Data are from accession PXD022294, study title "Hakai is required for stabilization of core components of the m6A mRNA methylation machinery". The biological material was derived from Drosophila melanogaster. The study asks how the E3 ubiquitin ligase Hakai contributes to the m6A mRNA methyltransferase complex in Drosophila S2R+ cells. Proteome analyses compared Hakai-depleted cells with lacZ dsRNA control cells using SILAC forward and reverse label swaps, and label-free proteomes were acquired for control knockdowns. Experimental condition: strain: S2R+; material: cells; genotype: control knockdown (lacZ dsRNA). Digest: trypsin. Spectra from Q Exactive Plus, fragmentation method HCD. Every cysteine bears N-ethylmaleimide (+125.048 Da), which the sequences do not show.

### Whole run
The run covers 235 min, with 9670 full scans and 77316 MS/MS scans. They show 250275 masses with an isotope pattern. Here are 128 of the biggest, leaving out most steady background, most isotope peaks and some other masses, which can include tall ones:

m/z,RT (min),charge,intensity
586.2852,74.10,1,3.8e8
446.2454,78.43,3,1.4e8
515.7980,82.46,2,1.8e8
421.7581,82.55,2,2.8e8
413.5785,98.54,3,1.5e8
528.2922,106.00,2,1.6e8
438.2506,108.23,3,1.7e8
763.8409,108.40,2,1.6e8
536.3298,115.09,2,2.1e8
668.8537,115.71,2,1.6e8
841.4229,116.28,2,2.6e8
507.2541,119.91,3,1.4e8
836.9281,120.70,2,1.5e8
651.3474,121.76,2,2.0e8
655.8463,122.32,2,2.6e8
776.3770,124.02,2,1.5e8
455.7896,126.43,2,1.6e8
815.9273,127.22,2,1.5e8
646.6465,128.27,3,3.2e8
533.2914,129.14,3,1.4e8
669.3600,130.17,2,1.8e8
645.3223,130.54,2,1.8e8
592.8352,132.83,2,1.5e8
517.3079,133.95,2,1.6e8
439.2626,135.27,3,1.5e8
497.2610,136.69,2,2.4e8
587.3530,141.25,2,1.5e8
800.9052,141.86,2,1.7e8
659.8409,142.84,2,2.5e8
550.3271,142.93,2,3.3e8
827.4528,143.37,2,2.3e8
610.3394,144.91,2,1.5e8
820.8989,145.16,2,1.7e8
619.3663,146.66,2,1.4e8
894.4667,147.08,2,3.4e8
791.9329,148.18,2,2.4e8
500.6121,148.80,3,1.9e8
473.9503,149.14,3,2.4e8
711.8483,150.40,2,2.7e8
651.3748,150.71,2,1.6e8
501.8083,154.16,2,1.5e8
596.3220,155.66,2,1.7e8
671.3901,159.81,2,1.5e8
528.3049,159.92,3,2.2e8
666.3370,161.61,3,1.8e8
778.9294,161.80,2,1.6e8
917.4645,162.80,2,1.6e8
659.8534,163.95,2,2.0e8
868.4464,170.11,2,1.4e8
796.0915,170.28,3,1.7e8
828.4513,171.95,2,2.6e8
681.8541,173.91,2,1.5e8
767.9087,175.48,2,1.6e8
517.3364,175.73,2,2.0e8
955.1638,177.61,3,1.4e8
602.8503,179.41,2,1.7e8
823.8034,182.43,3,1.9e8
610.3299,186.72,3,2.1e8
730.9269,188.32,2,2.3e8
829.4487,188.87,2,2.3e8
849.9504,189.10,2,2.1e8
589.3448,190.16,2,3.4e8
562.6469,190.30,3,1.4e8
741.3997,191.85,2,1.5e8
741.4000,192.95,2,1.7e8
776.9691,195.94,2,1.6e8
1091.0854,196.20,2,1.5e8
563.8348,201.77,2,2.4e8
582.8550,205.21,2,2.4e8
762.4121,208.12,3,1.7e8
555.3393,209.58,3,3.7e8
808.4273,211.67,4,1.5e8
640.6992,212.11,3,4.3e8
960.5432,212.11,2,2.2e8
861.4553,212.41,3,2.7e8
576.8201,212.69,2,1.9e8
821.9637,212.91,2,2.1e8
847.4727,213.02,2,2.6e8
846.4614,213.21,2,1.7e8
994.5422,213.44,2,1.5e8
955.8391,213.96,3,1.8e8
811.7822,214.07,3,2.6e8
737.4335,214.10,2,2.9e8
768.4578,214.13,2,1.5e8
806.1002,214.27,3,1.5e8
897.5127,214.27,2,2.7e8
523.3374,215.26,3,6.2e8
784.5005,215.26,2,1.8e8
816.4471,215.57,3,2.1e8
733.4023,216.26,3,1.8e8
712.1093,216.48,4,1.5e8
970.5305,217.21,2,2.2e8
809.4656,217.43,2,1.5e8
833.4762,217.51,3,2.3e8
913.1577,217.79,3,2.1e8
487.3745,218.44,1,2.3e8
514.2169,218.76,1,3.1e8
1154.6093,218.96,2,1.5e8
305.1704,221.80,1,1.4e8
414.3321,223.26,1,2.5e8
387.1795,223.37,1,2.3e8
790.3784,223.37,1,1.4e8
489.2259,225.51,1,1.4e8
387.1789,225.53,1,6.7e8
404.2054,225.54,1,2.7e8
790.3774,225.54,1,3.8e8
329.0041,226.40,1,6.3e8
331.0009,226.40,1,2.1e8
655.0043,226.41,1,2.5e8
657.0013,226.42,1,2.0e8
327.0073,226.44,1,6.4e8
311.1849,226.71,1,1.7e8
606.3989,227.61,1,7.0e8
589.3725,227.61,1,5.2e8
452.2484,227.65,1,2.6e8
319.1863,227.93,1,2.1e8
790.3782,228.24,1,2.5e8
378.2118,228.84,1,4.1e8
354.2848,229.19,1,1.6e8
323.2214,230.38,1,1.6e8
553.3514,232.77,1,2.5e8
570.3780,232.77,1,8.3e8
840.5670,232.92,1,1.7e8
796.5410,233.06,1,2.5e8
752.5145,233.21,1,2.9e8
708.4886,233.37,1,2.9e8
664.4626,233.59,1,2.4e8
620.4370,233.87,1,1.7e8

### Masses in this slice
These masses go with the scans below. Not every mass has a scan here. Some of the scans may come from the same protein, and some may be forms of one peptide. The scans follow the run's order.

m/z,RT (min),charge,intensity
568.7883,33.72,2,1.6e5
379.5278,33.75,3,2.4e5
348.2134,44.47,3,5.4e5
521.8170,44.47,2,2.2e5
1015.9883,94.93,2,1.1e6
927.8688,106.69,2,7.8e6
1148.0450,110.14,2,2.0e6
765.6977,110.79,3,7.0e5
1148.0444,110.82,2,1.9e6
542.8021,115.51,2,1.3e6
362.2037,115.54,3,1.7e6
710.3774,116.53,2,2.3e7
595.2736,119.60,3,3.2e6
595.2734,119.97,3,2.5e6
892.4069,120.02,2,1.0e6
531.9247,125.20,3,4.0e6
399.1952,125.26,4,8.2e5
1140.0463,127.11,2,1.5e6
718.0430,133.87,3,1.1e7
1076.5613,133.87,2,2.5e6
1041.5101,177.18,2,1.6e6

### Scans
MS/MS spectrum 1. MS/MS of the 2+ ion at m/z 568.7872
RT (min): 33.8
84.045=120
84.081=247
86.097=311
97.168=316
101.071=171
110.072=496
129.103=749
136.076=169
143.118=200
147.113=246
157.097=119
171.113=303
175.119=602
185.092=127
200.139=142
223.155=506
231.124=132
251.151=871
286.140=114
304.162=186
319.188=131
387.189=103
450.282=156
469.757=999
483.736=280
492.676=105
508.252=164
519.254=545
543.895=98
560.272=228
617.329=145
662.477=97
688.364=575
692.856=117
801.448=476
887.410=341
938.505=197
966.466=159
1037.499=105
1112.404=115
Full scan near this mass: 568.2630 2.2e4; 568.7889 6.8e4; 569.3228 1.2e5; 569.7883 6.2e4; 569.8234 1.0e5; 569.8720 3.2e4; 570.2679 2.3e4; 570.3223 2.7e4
Candidates:
#1 VADTNKFADR	99%
Peaks accounted for: 175.12 (y1); 519.25 (y9++); 171.11 (b2); 483.74 (y8++); 84.08 (imm K-NH3); 560.27 (precursor-NH3++); 143.12 (a2); 508.25 (y4); 966.47 (y8); 286.14 (b3); 1037.50 (y9); 387.19 (b4)
Likely interfering peptide: AKHLAALEER, 2+, precursor 569.32. Ions: 200.14 (b2); 304.16 (y2); 450.28 (b4); 617.33 (y5); 688.36 (y6); 801.45 (y7); 938.51 (y8)

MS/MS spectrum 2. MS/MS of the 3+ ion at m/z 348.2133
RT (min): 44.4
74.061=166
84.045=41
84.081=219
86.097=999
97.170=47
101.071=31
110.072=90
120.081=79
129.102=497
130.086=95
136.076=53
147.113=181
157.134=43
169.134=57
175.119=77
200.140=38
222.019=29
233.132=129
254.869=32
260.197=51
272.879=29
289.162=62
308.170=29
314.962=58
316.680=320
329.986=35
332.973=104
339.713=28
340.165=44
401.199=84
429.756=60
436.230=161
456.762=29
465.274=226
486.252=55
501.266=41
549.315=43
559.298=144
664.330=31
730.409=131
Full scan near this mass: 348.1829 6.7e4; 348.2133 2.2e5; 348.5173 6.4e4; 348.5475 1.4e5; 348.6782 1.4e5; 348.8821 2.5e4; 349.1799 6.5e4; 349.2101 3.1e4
Candidates:
#1 IAKNENILK	99%
Peaks accounted for: 86.10 (imm L/I); 129.10 (y1-H2O); 465.27 (y8++); 84.08 (imm K-NH3); 147.11 (y1); 74.06 (y1++); 730.41 (y6); 130.09 (y1-NH3); 429.76 (y7++); 260.20 (y2); 157.13 (a2); 84.05 (imm E-H2O); 200.14 (internal AK); 456.76 (y8-NH3++)

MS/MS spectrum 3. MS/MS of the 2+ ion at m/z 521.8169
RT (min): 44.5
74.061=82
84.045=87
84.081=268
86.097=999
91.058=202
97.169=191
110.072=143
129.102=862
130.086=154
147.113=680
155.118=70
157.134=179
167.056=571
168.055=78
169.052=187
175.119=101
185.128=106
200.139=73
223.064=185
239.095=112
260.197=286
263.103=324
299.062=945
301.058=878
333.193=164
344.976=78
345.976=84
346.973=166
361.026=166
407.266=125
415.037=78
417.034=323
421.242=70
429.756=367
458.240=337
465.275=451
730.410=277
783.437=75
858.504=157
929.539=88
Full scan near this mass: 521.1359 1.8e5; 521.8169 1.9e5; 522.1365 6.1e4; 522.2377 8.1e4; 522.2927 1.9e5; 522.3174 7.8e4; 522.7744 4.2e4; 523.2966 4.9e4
The same neutral mass as scan 2, at another charge and at about the same time. Shared peaks include scan 2's y1, y2, y6, y7++ and y8++.
Candidates:
#1 IAKNENILK	99%
Peaks accounted for: 86.10 (imm L/I); 129.10 (y1-H2O); 147.11 (y1); 465.28 (y8++); 429.76 (y7++); 260.20 (y2); 730.41 (y6); 84.08 (imm K-NH3); 157.13 (a2); 858.50 (y7); 130.09 (y1-NH3); 185.13 (b2); 929.54 (y8); 84.05 (imm E-H2O); 783.44 (b7); 421.24 (y7-NH3++)

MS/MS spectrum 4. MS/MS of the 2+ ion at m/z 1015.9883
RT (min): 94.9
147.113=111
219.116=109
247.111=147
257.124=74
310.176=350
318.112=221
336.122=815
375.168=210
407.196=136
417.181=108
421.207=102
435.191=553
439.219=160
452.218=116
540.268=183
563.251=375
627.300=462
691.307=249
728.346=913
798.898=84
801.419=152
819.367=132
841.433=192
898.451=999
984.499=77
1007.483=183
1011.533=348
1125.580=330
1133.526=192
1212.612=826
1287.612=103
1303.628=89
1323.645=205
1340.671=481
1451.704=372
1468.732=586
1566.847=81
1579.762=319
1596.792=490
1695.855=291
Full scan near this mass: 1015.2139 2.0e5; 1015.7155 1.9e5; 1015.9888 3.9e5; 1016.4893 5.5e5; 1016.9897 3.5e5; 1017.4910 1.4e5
Candidates:
#1 STM[Oxidation]VQQQSNLGITSTEYK	99%
Peaks accounted for: 898.45 (y8); 728.35 (y6); 1212.61 (y11); 336.12 (b3); 1468.73 (y13); 435.19 (b4); 1596.79 (y14); 1340.67 (y12); 627.30 (y5); 563.25 (b5); 1451.70 (y13-NH3); 310.18 (y2); 1011.53 (y9); 1125.58 (y10); 1579.76 (y14-NH3); 1695.86 (y15); 691.31 (b6); 318.11 (b3-H2O); 375.17 (internal M[Oxidation]VQ); 1323.65 (y12-NH3); 1133.53 (b10); 841.43 (y7); 1007.48 (precursor-NH3++); 540.27 (y4); 439.22 (y3); 247.11 (internal M[Oxidation]V); 407.20 (a4); 819.37 (b7); 147.11 (y1); 219.12 (internal M[Oxidation]V-CO); 417.18 (b4-H2O); 421.21 (y3-H2O); 1303.63 (b12); 798.90 (y14++); 257.12 (internal QQ)

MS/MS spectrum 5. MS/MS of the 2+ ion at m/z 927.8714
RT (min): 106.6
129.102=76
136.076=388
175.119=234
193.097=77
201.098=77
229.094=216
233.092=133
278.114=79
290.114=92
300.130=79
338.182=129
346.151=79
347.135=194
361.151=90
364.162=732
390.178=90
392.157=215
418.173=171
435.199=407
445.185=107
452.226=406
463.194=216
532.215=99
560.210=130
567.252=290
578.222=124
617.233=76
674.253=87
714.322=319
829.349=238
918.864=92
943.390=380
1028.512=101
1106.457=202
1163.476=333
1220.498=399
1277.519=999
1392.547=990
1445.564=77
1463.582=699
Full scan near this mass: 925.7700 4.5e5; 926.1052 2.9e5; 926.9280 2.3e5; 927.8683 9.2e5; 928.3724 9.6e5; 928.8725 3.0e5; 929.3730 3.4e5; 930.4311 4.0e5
Candidates:
#1 GGGGYADGGGYNDFDNYR	99%
Peaks accounted for: 1277.52 (y11); 1392.55 (y12); 364.16 (a5); 1463.58 (y13); 435.20 (y3-NH3); 452.23 (y3); 1220.50 (y10); 136.08 (imm Y); 943.39 (y7); 1163.48 (y9); 714.32 (y5); 567.25 (y4); 829.35 (y6); 175.12 (y1); 463.19 (b6); 229.09 (b4); 392.16 (b5); 1106.46 (y8); 560.21 (b7-H2O); 338.18 (y2); 578.22 (b7); 445.19 (b6-H2O); 918.86 (precursor-H2O++); 674.25 (b9-H2O); 278.11 (internal YN); 201.10 (a4); 1445.56 (y13-H2O); 617.23 (b8-H2O)

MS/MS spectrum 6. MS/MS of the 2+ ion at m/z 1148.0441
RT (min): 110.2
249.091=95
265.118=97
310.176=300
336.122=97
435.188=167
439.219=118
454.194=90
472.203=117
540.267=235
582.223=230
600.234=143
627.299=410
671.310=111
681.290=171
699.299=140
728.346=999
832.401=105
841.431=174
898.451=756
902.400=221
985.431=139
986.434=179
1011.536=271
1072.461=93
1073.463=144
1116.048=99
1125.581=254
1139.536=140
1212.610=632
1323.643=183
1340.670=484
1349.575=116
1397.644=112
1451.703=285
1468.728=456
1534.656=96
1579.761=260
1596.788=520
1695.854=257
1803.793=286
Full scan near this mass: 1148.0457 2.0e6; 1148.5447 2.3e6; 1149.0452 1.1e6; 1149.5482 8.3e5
Compared with scan 4, the neutral mass is about 264.11 Da heavier. The peaks in common include that scan's y8, y9, y10, y11, y12, y13, y14 and y15. Shifted by that mass: scan 4's b3 to 600.23 (b5 here), b4 to 699.30 (b6 here), b10 to 1397.64 (b12 here).
Candidates:
#1 TYSTM[Oxidation]VQQQSNLGITSTEYK	99%
Peaks accounted for: 728.35 (y6); 898.45 (y8); 1212.61 (y11); 1596.79 (y14); 1340.67 (y12); 1468.73 (y13); 627.30 (y5); 310.18 (y2); 1451.70 (y13-NH3); 1011.54 (y9); 1579.76 (y14-NH3); 1695.85 (y15); 1125.58 (y10); 540.27 (y4); 582.22 (b5-H2O); 1323.64 (y12-NH3); 841.43 (y7); 681.29 (b6-H2O); 435.19 (b4-H2O); 600.23 (b5); 699.30 (b6); 1139.54 (precursor-NH3++); 439.22 (y3); 1397.64 (b12); 671.31 (a6); 1116.05 (precursor-CH4SO++); 336.12 (internal STM[Oxidation]); 265.12 (b2); 249.09 (internal TM[Oxidation])

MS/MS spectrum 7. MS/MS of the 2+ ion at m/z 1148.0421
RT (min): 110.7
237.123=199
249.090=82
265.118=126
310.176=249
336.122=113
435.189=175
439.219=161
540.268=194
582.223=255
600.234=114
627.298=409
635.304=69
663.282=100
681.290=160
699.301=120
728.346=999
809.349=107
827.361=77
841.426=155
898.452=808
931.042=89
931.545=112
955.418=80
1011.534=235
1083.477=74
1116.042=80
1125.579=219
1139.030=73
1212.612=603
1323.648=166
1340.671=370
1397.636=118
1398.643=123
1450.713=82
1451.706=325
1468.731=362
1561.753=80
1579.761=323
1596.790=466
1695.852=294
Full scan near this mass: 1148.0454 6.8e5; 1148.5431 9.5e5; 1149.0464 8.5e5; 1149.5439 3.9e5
The same precursor as scan 6. Recurring here: that scan's y8, y9, y10, y11, y12, y13, y14 and y15.
Candidates:
#1 TYSTM[Oxidation]VQQQSNLGITSTEYK	99%
Peaks accounted for: 728.35 (y6); 898.45 (y8); 1212.61 (y11); 1596.79 (y14); 627.30 (y5); 1340.67 (y12); 1468.73 (y13); 1451.71 (y13-NH3); 1579.76 (y14-NH3); 1695.85 (y15); 582.22 (b5-H2O); 310.18 (y2); 1011.53 (y9); 1125.58 (y10); 237.12 (a2); 540.27 (y4); 435.19 (b4-H2O); 1323.65 (y12-NH3); 439.22 (y3); 681.29 (b6-H2O); 841.43 (y7); 265.12 (b2); 1398.64 (b12 iso1); 699.30 (b6); 1397.64 (b12); 600.23 (b5); 336.12 (internal STM[Oxidation]); 809.35 (b7-H2O); 249.09 (internal TM[Oxidation]); 1450.71 (y13-H2O); 1116.04 (precursor-CH4SO++); 955.42 (b8); 827.36 (b7); 1083.48 (b9); 1139.03 (precursor-H2O++); 635.30 (b6-CH4SO)

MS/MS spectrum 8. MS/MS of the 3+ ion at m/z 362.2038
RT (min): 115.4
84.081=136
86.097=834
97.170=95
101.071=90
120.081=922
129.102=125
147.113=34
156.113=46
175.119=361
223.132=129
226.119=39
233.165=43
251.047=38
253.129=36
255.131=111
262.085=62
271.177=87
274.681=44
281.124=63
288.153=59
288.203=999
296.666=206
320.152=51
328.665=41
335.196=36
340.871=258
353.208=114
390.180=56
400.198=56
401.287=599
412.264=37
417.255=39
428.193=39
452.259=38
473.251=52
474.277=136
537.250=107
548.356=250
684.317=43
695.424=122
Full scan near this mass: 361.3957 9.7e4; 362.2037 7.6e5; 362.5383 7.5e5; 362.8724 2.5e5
Candidates:
#1 M[Oxidation]NKFFILR	99%
Peaks accounted for: 288.20 (y2); 120.08 (imm F); 86.10 (imm L/I); 401.29 (y3); 175.12 (y1); 340.87 (precursor-CH4SO+++); 548.36 (y4); 84.08 (imm K-NH3); 695.42 (y5); 537.25 (b4); 271.18 (y2-NH3); 262.09 (b2); 390.18 (b3); 473.25 (b4-CH4SO); 274.68 (y4++); 684.32 (b5); 412.26 (y6++)

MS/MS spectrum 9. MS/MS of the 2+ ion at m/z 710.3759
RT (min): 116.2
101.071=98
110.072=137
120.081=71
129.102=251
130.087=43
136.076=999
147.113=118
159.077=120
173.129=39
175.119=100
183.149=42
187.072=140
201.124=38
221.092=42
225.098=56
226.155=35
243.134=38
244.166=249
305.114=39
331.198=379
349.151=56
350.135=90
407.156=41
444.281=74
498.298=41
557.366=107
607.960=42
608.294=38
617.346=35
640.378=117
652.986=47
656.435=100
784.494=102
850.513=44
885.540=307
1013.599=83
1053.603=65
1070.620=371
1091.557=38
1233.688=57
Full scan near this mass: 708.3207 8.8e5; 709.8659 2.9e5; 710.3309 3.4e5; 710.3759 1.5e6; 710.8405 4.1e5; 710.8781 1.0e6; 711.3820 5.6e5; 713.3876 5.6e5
Candidates:
#1 DAYGQTQVLLSPK	99%
Peaks accounted for: 136.08 (imm Y); 331.20 (y3); 1070.62 (y10); 885.54 (y8); 129.10 (y1-H2O); 244.17 (y2); 187.07 (b2); 159.08 (a2); 147.11 (y1); 557.37 (y5); 784.49 (y7); 656.44 (y6); 101.07 (imm Q); 350.14 (b3); 1013.60 (y9); 444.28 (y4); 1053.60 (y10-NH3); 1233.69 (y11); 349.15 (internal YGQ); 130.09 (y1-NH3); 221.09 (internal YG); 407.16 (b4); 498.30 (y9-H2O++); 173.13 (internal LS-CO); 201.12 (internal LS); 226.16 (y2-H2O); 617.35 (y11++)

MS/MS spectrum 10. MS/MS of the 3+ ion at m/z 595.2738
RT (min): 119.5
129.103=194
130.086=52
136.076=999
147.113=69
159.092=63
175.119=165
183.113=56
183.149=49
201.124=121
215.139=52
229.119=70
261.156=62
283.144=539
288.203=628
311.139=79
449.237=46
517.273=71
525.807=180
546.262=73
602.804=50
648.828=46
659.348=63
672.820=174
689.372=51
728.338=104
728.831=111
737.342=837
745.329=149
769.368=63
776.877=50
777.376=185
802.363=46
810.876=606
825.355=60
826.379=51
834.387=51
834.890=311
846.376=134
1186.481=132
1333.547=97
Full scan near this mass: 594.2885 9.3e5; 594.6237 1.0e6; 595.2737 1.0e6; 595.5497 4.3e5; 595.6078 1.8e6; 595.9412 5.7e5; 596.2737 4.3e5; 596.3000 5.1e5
Candidates:
#1 YFENRDLTCNDLR	99%
Peaks accounted for: 136.08 (imm Y); 737.34 (y11++); 288.20 (y2); 810.88 (y12++); 283.14 (a2); 672.82 (y10++); 175.12 (y1); 745.33 (y5); 846.38 (y6); 201.12 (internal DL-CO); 728.83 (y11-NH3++); 728.34 (y11-H2O++); 311.14 (b2); 517.27 (y4); 229.12 (internal DL); 825.36 (b6); 215.14 (internal LT); 802.36 (y12-NH3++)

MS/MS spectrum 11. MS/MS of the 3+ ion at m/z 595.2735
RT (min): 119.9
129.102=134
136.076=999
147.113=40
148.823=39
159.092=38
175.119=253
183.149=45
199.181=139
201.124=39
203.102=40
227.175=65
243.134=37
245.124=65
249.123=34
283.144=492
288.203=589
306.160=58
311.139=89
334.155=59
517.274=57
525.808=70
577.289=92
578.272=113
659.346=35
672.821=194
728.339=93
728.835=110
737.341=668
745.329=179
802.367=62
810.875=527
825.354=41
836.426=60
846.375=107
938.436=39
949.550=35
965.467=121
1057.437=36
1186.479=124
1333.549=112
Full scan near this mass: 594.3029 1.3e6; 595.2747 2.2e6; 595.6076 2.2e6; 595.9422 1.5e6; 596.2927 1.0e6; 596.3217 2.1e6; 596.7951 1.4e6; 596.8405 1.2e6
The same precursor as scan 10 and at about the same time. Shared peaks include that scan's y1, y2, y4, y5, y6, y10++, y11++ and y12++.
Candidates:
#1 YFENRDLTCNDLR	99%
Peaks accounted for: 136.08 (imm Y); 737.34 (y11++); 288.20 (y2); 810.88 (y12++); 283.14 (a2); 175.12 (y1); 672.82 (y10++); 745.33 (y5); 728.84 (y11-NH3++); 846.38 (y6); 728.34 (y11-H2O++); 311.14 (b2); 802.37 (y12-NH3++); 517.27 (y4); 825.35 (b6); 938.44 (b7)

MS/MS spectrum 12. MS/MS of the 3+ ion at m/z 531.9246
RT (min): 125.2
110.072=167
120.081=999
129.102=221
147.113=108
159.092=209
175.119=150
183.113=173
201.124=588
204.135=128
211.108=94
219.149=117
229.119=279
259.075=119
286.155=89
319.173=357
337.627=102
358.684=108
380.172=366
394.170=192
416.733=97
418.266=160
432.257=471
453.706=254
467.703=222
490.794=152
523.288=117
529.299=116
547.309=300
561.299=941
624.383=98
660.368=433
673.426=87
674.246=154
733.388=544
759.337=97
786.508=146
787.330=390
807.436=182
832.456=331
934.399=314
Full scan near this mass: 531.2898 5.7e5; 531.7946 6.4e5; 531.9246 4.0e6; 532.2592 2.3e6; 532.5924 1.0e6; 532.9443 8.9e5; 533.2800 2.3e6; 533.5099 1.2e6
Candidates:
#1 NHHCGLFVELSGR	99%
Peaks accounted for: 120.08 (imm F); 561.30 (y5); 201.12 (internal LS); 432.26 (y4); 660.37 (y6); 787.33 (b6); 319.17 (y3); 934.40 (b7); 229.12 (internal VE); 467.70 (b7++); 394.17 (b6++); 807.44 (y7); 183.11 (internal LS-H2O); 110.07 (imm H); 674.25 (b5); 175.12 (y1); 337.63 (b5++); 759.34 (a6); 211.11 (internal VE-H2O)

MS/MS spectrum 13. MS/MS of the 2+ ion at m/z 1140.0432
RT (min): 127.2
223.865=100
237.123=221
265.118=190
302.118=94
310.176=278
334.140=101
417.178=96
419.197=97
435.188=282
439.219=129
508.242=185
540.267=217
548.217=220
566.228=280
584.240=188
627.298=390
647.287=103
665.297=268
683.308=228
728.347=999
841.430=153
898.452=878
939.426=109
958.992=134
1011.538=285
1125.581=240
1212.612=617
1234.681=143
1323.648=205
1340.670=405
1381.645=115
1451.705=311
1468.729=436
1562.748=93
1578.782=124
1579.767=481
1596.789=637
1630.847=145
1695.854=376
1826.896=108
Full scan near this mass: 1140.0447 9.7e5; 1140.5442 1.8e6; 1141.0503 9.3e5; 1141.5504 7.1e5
Relative to scan 7, the neutral mass is about 16.00 Da lighter. Shared peaks include scan 7's y8, y9, y10, y11, y12, y13, y14 and y15. Moved by the same mass: that scan's b5 to 584.24, b6 to 683.31, b8 to 939.43, b12 to 1381.65.
Candidates:
#1 TYSTMVQQQSNLGITSTEYK	99%
Peaks accounted for: 728.35 (y6); 898.45 (y8); 1596.79 (y14); 1212.61 (y11); 1579.77 (y14-NH3); 1468.73 (y13); 1340.67 (y12); 627.30 (y5); 1695.85 (y15); 1451.71 (y13-NH3); 1011.54 (y9); 435.19 (b4-H2O); 566.23 (b5-H2O); 310.18 (y2); 665.30 (b6-H2O); 1125.58 (y10); 683.31 (b6); 237.12 (a2); 540.27 (y4); 1323.65 (y12-NH3); 265.12 (b2); 584.24 (b5); 841.43 (y7); 439.22 (y3); 1578.78 (y14-H2O); 1381.65 (b12); 939.43 (b8); 1826.90 (y16); 334.14 (b3-H2O); 419.20 (internal STMV)

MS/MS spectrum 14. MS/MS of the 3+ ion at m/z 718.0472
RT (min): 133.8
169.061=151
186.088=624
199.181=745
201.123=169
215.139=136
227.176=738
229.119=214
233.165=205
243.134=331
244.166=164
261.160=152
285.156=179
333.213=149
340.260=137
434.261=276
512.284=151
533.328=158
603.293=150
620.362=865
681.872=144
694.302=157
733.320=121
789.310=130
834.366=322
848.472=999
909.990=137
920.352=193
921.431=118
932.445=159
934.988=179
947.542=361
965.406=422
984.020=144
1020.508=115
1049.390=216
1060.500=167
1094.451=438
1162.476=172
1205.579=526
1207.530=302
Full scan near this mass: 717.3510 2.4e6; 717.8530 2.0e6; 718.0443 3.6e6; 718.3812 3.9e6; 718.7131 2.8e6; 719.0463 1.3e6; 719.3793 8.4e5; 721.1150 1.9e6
Candidates:
#1 ANVNLKYDTGEVEVSVTSVK	90%
Peaks accounted for: 848.47 (y8); 620.36 (y6); 186.09 (b2); 1205.58 (b11); 947.54 (y9); 434.26 (y4); 229.12 (internal EV); 285.16 (b3); 201.12 (internal VT); 533.33 (y5); 169.06 (b2-NH3); 512.28 (b5); 603.29 (b11++); 333.21 (y3); 984.02 (y18++)

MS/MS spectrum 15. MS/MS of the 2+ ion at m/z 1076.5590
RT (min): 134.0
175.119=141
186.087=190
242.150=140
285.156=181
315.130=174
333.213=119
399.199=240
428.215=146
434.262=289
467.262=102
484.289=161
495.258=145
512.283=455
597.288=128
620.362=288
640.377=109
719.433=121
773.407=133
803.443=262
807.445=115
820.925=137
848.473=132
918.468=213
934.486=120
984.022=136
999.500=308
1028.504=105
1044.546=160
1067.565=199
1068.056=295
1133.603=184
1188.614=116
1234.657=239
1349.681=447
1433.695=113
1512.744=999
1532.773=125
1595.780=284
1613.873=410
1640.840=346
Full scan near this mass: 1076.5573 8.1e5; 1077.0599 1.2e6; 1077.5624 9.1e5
Same neutral mass as scan 14, in a different charge state and at about the same time. The peaks in common include that scan's b2, b3, b5, y3, y4, y6, y8 and y18++.
Candidates:
#1 ANVNLKYDTGEVEVSVTSVK	99%
Peaks accounted for: 1512.74 (y14); 512.28 (b5); 1349.68 (y13); 1640.84 (y15); 1068.06 (precursor-NH3++); 434.26 (y4); 620.36 (y6); 803.44 (b7); 399.20 (b4); 1234.66 (y12); 918.47 (b8); 1067.57 (precursor-H2O++); 186.09 (b2); 1133.60 (y11); 285.16 (b3); 484.29 (a5); 495.26 (b5-NH3); 820.93 (y15++); 984.02 (y18++); 848.47 (y8); 1532.77 (b14); 719.43 (y7); 934.49 (y17++); 333.21 (y3); 1433.70 (b13); 640.38 (b6)

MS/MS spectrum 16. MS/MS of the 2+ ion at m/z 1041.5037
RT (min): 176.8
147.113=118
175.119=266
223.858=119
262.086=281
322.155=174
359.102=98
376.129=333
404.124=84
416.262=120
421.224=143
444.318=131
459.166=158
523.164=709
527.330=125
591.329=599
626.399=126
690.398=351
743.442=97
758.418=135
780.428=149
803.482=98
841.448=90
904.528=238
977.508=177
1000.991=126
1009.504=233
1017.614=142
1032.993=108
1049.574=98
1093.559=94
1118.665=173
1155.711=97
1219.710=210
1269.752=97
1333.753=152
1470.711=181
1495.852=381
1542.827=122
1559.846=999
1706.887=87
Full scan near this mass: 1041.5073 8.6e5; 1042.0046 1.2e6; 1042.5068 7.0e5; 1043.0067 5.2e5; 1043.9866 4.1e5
Candidates:
#1 MNNM[Dioxidation]PENTTLTIVGLVM[Oxidation]R	65%
#2 M[Dioxidation]NNMPENTTLTIVGLVM[Oxidation]R	25%
Localization is not certain.
Peaks accounted for (best match): 1559.85 (y14); 523.16 (b4); 591.33 (y5); 1495.85 (y14-CH4SO); 690.40 (y6); 175.12 (y1); 904.53 (y8); 1009.50 (precursor-CH4SO++); 1219.71 (y11); 322.16 (y2); 1118.67 (y10); 1333.75 (y12); 780.43 (y14++); 421.22 (y3); 1017.61 (y9); 626.40 (y6-CH4SO); 527.33 (y5-CH4SO); 1542.83 (y14-NH3); 1032.99 (precursor-NH3++); 803.48 (y7); 1155.71 (y11-CH4SO); 1269.75 (y12-CH4SO)

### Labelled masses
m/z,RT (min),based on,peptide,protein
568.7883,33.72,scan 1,VADTNKFADR,AspRS-m
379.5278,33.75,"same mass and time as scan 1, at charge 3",VADTNKFADR,AspRS-m
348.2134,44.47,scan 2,IAKNENILK,AspRS-m
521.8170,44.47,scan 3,IAKNENILK,AspRS-m
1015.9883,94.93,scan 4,STM[Oxidation]VQQQSNLGITSTEYK,AspRS-m
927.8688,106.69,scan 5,GGGGYADGGGYNDFDNYR,AspRS-m
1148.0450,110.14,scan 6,TYSTM[Oxidation]VQQQSNLGITSTEYK,AspRS-m
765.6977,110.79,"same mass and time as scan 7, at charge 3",TYSTM[Oxidation]VQQQSNLGITSTEYK,AspRS-m
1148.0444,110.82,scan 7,TYSTM[Oxidation]VQQQSNLGITSTEYK,AspRS-m
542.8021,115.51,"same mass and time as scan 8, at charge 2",M[Oxidation]NKFFILR,AspRS-m
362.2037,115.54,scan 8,M[Oxidation]NKFFILR,AspRS-m
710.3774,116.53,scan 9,DAYGQTQVLLSPK,AspRS-m
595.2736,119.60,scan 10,YFENRDLTCNDLR,AspRS-m
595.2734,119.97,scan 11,YFENRDLTCNDLR,AspRS-m
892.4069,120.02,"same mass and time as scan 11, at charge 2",YFENRDLTCNDLR,AspRS-m
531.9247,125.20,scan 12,NHHCGLFVELSGR,AspRS-m
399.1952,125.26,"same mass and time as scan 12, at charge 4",NHHCGLFVELSGR,AspRS-m
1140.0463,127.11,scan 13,TYSTMVQQQSNLGITSTEYK,AspRS-m
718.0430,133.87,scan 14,ANVNLKYDTGEVEVSVTSVK,AspRS-m
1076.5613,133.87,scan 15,ANVNLKYDTGEVEVSVTSVK,AspRS-m
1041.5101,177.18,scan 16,MNNM[Dioxidation]PENTTLTIVGLVM[Oxidation]R (site uncertain),AspRS-m

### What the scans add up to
- Scans 1, 2, 3, 4, 5, 6, 7, 8, 9, 10, 11, 12, 13, 14, 15 and 16: 11 peptides of Aspartyl-tRNA synthetase, mitochondrial, isoform D (AspRS-m, M9PDL2). These scans cover residues 74-91, 153-165, 201-218, 258-299, 365-384, 453-462 and 489-509 of its 1139 residues.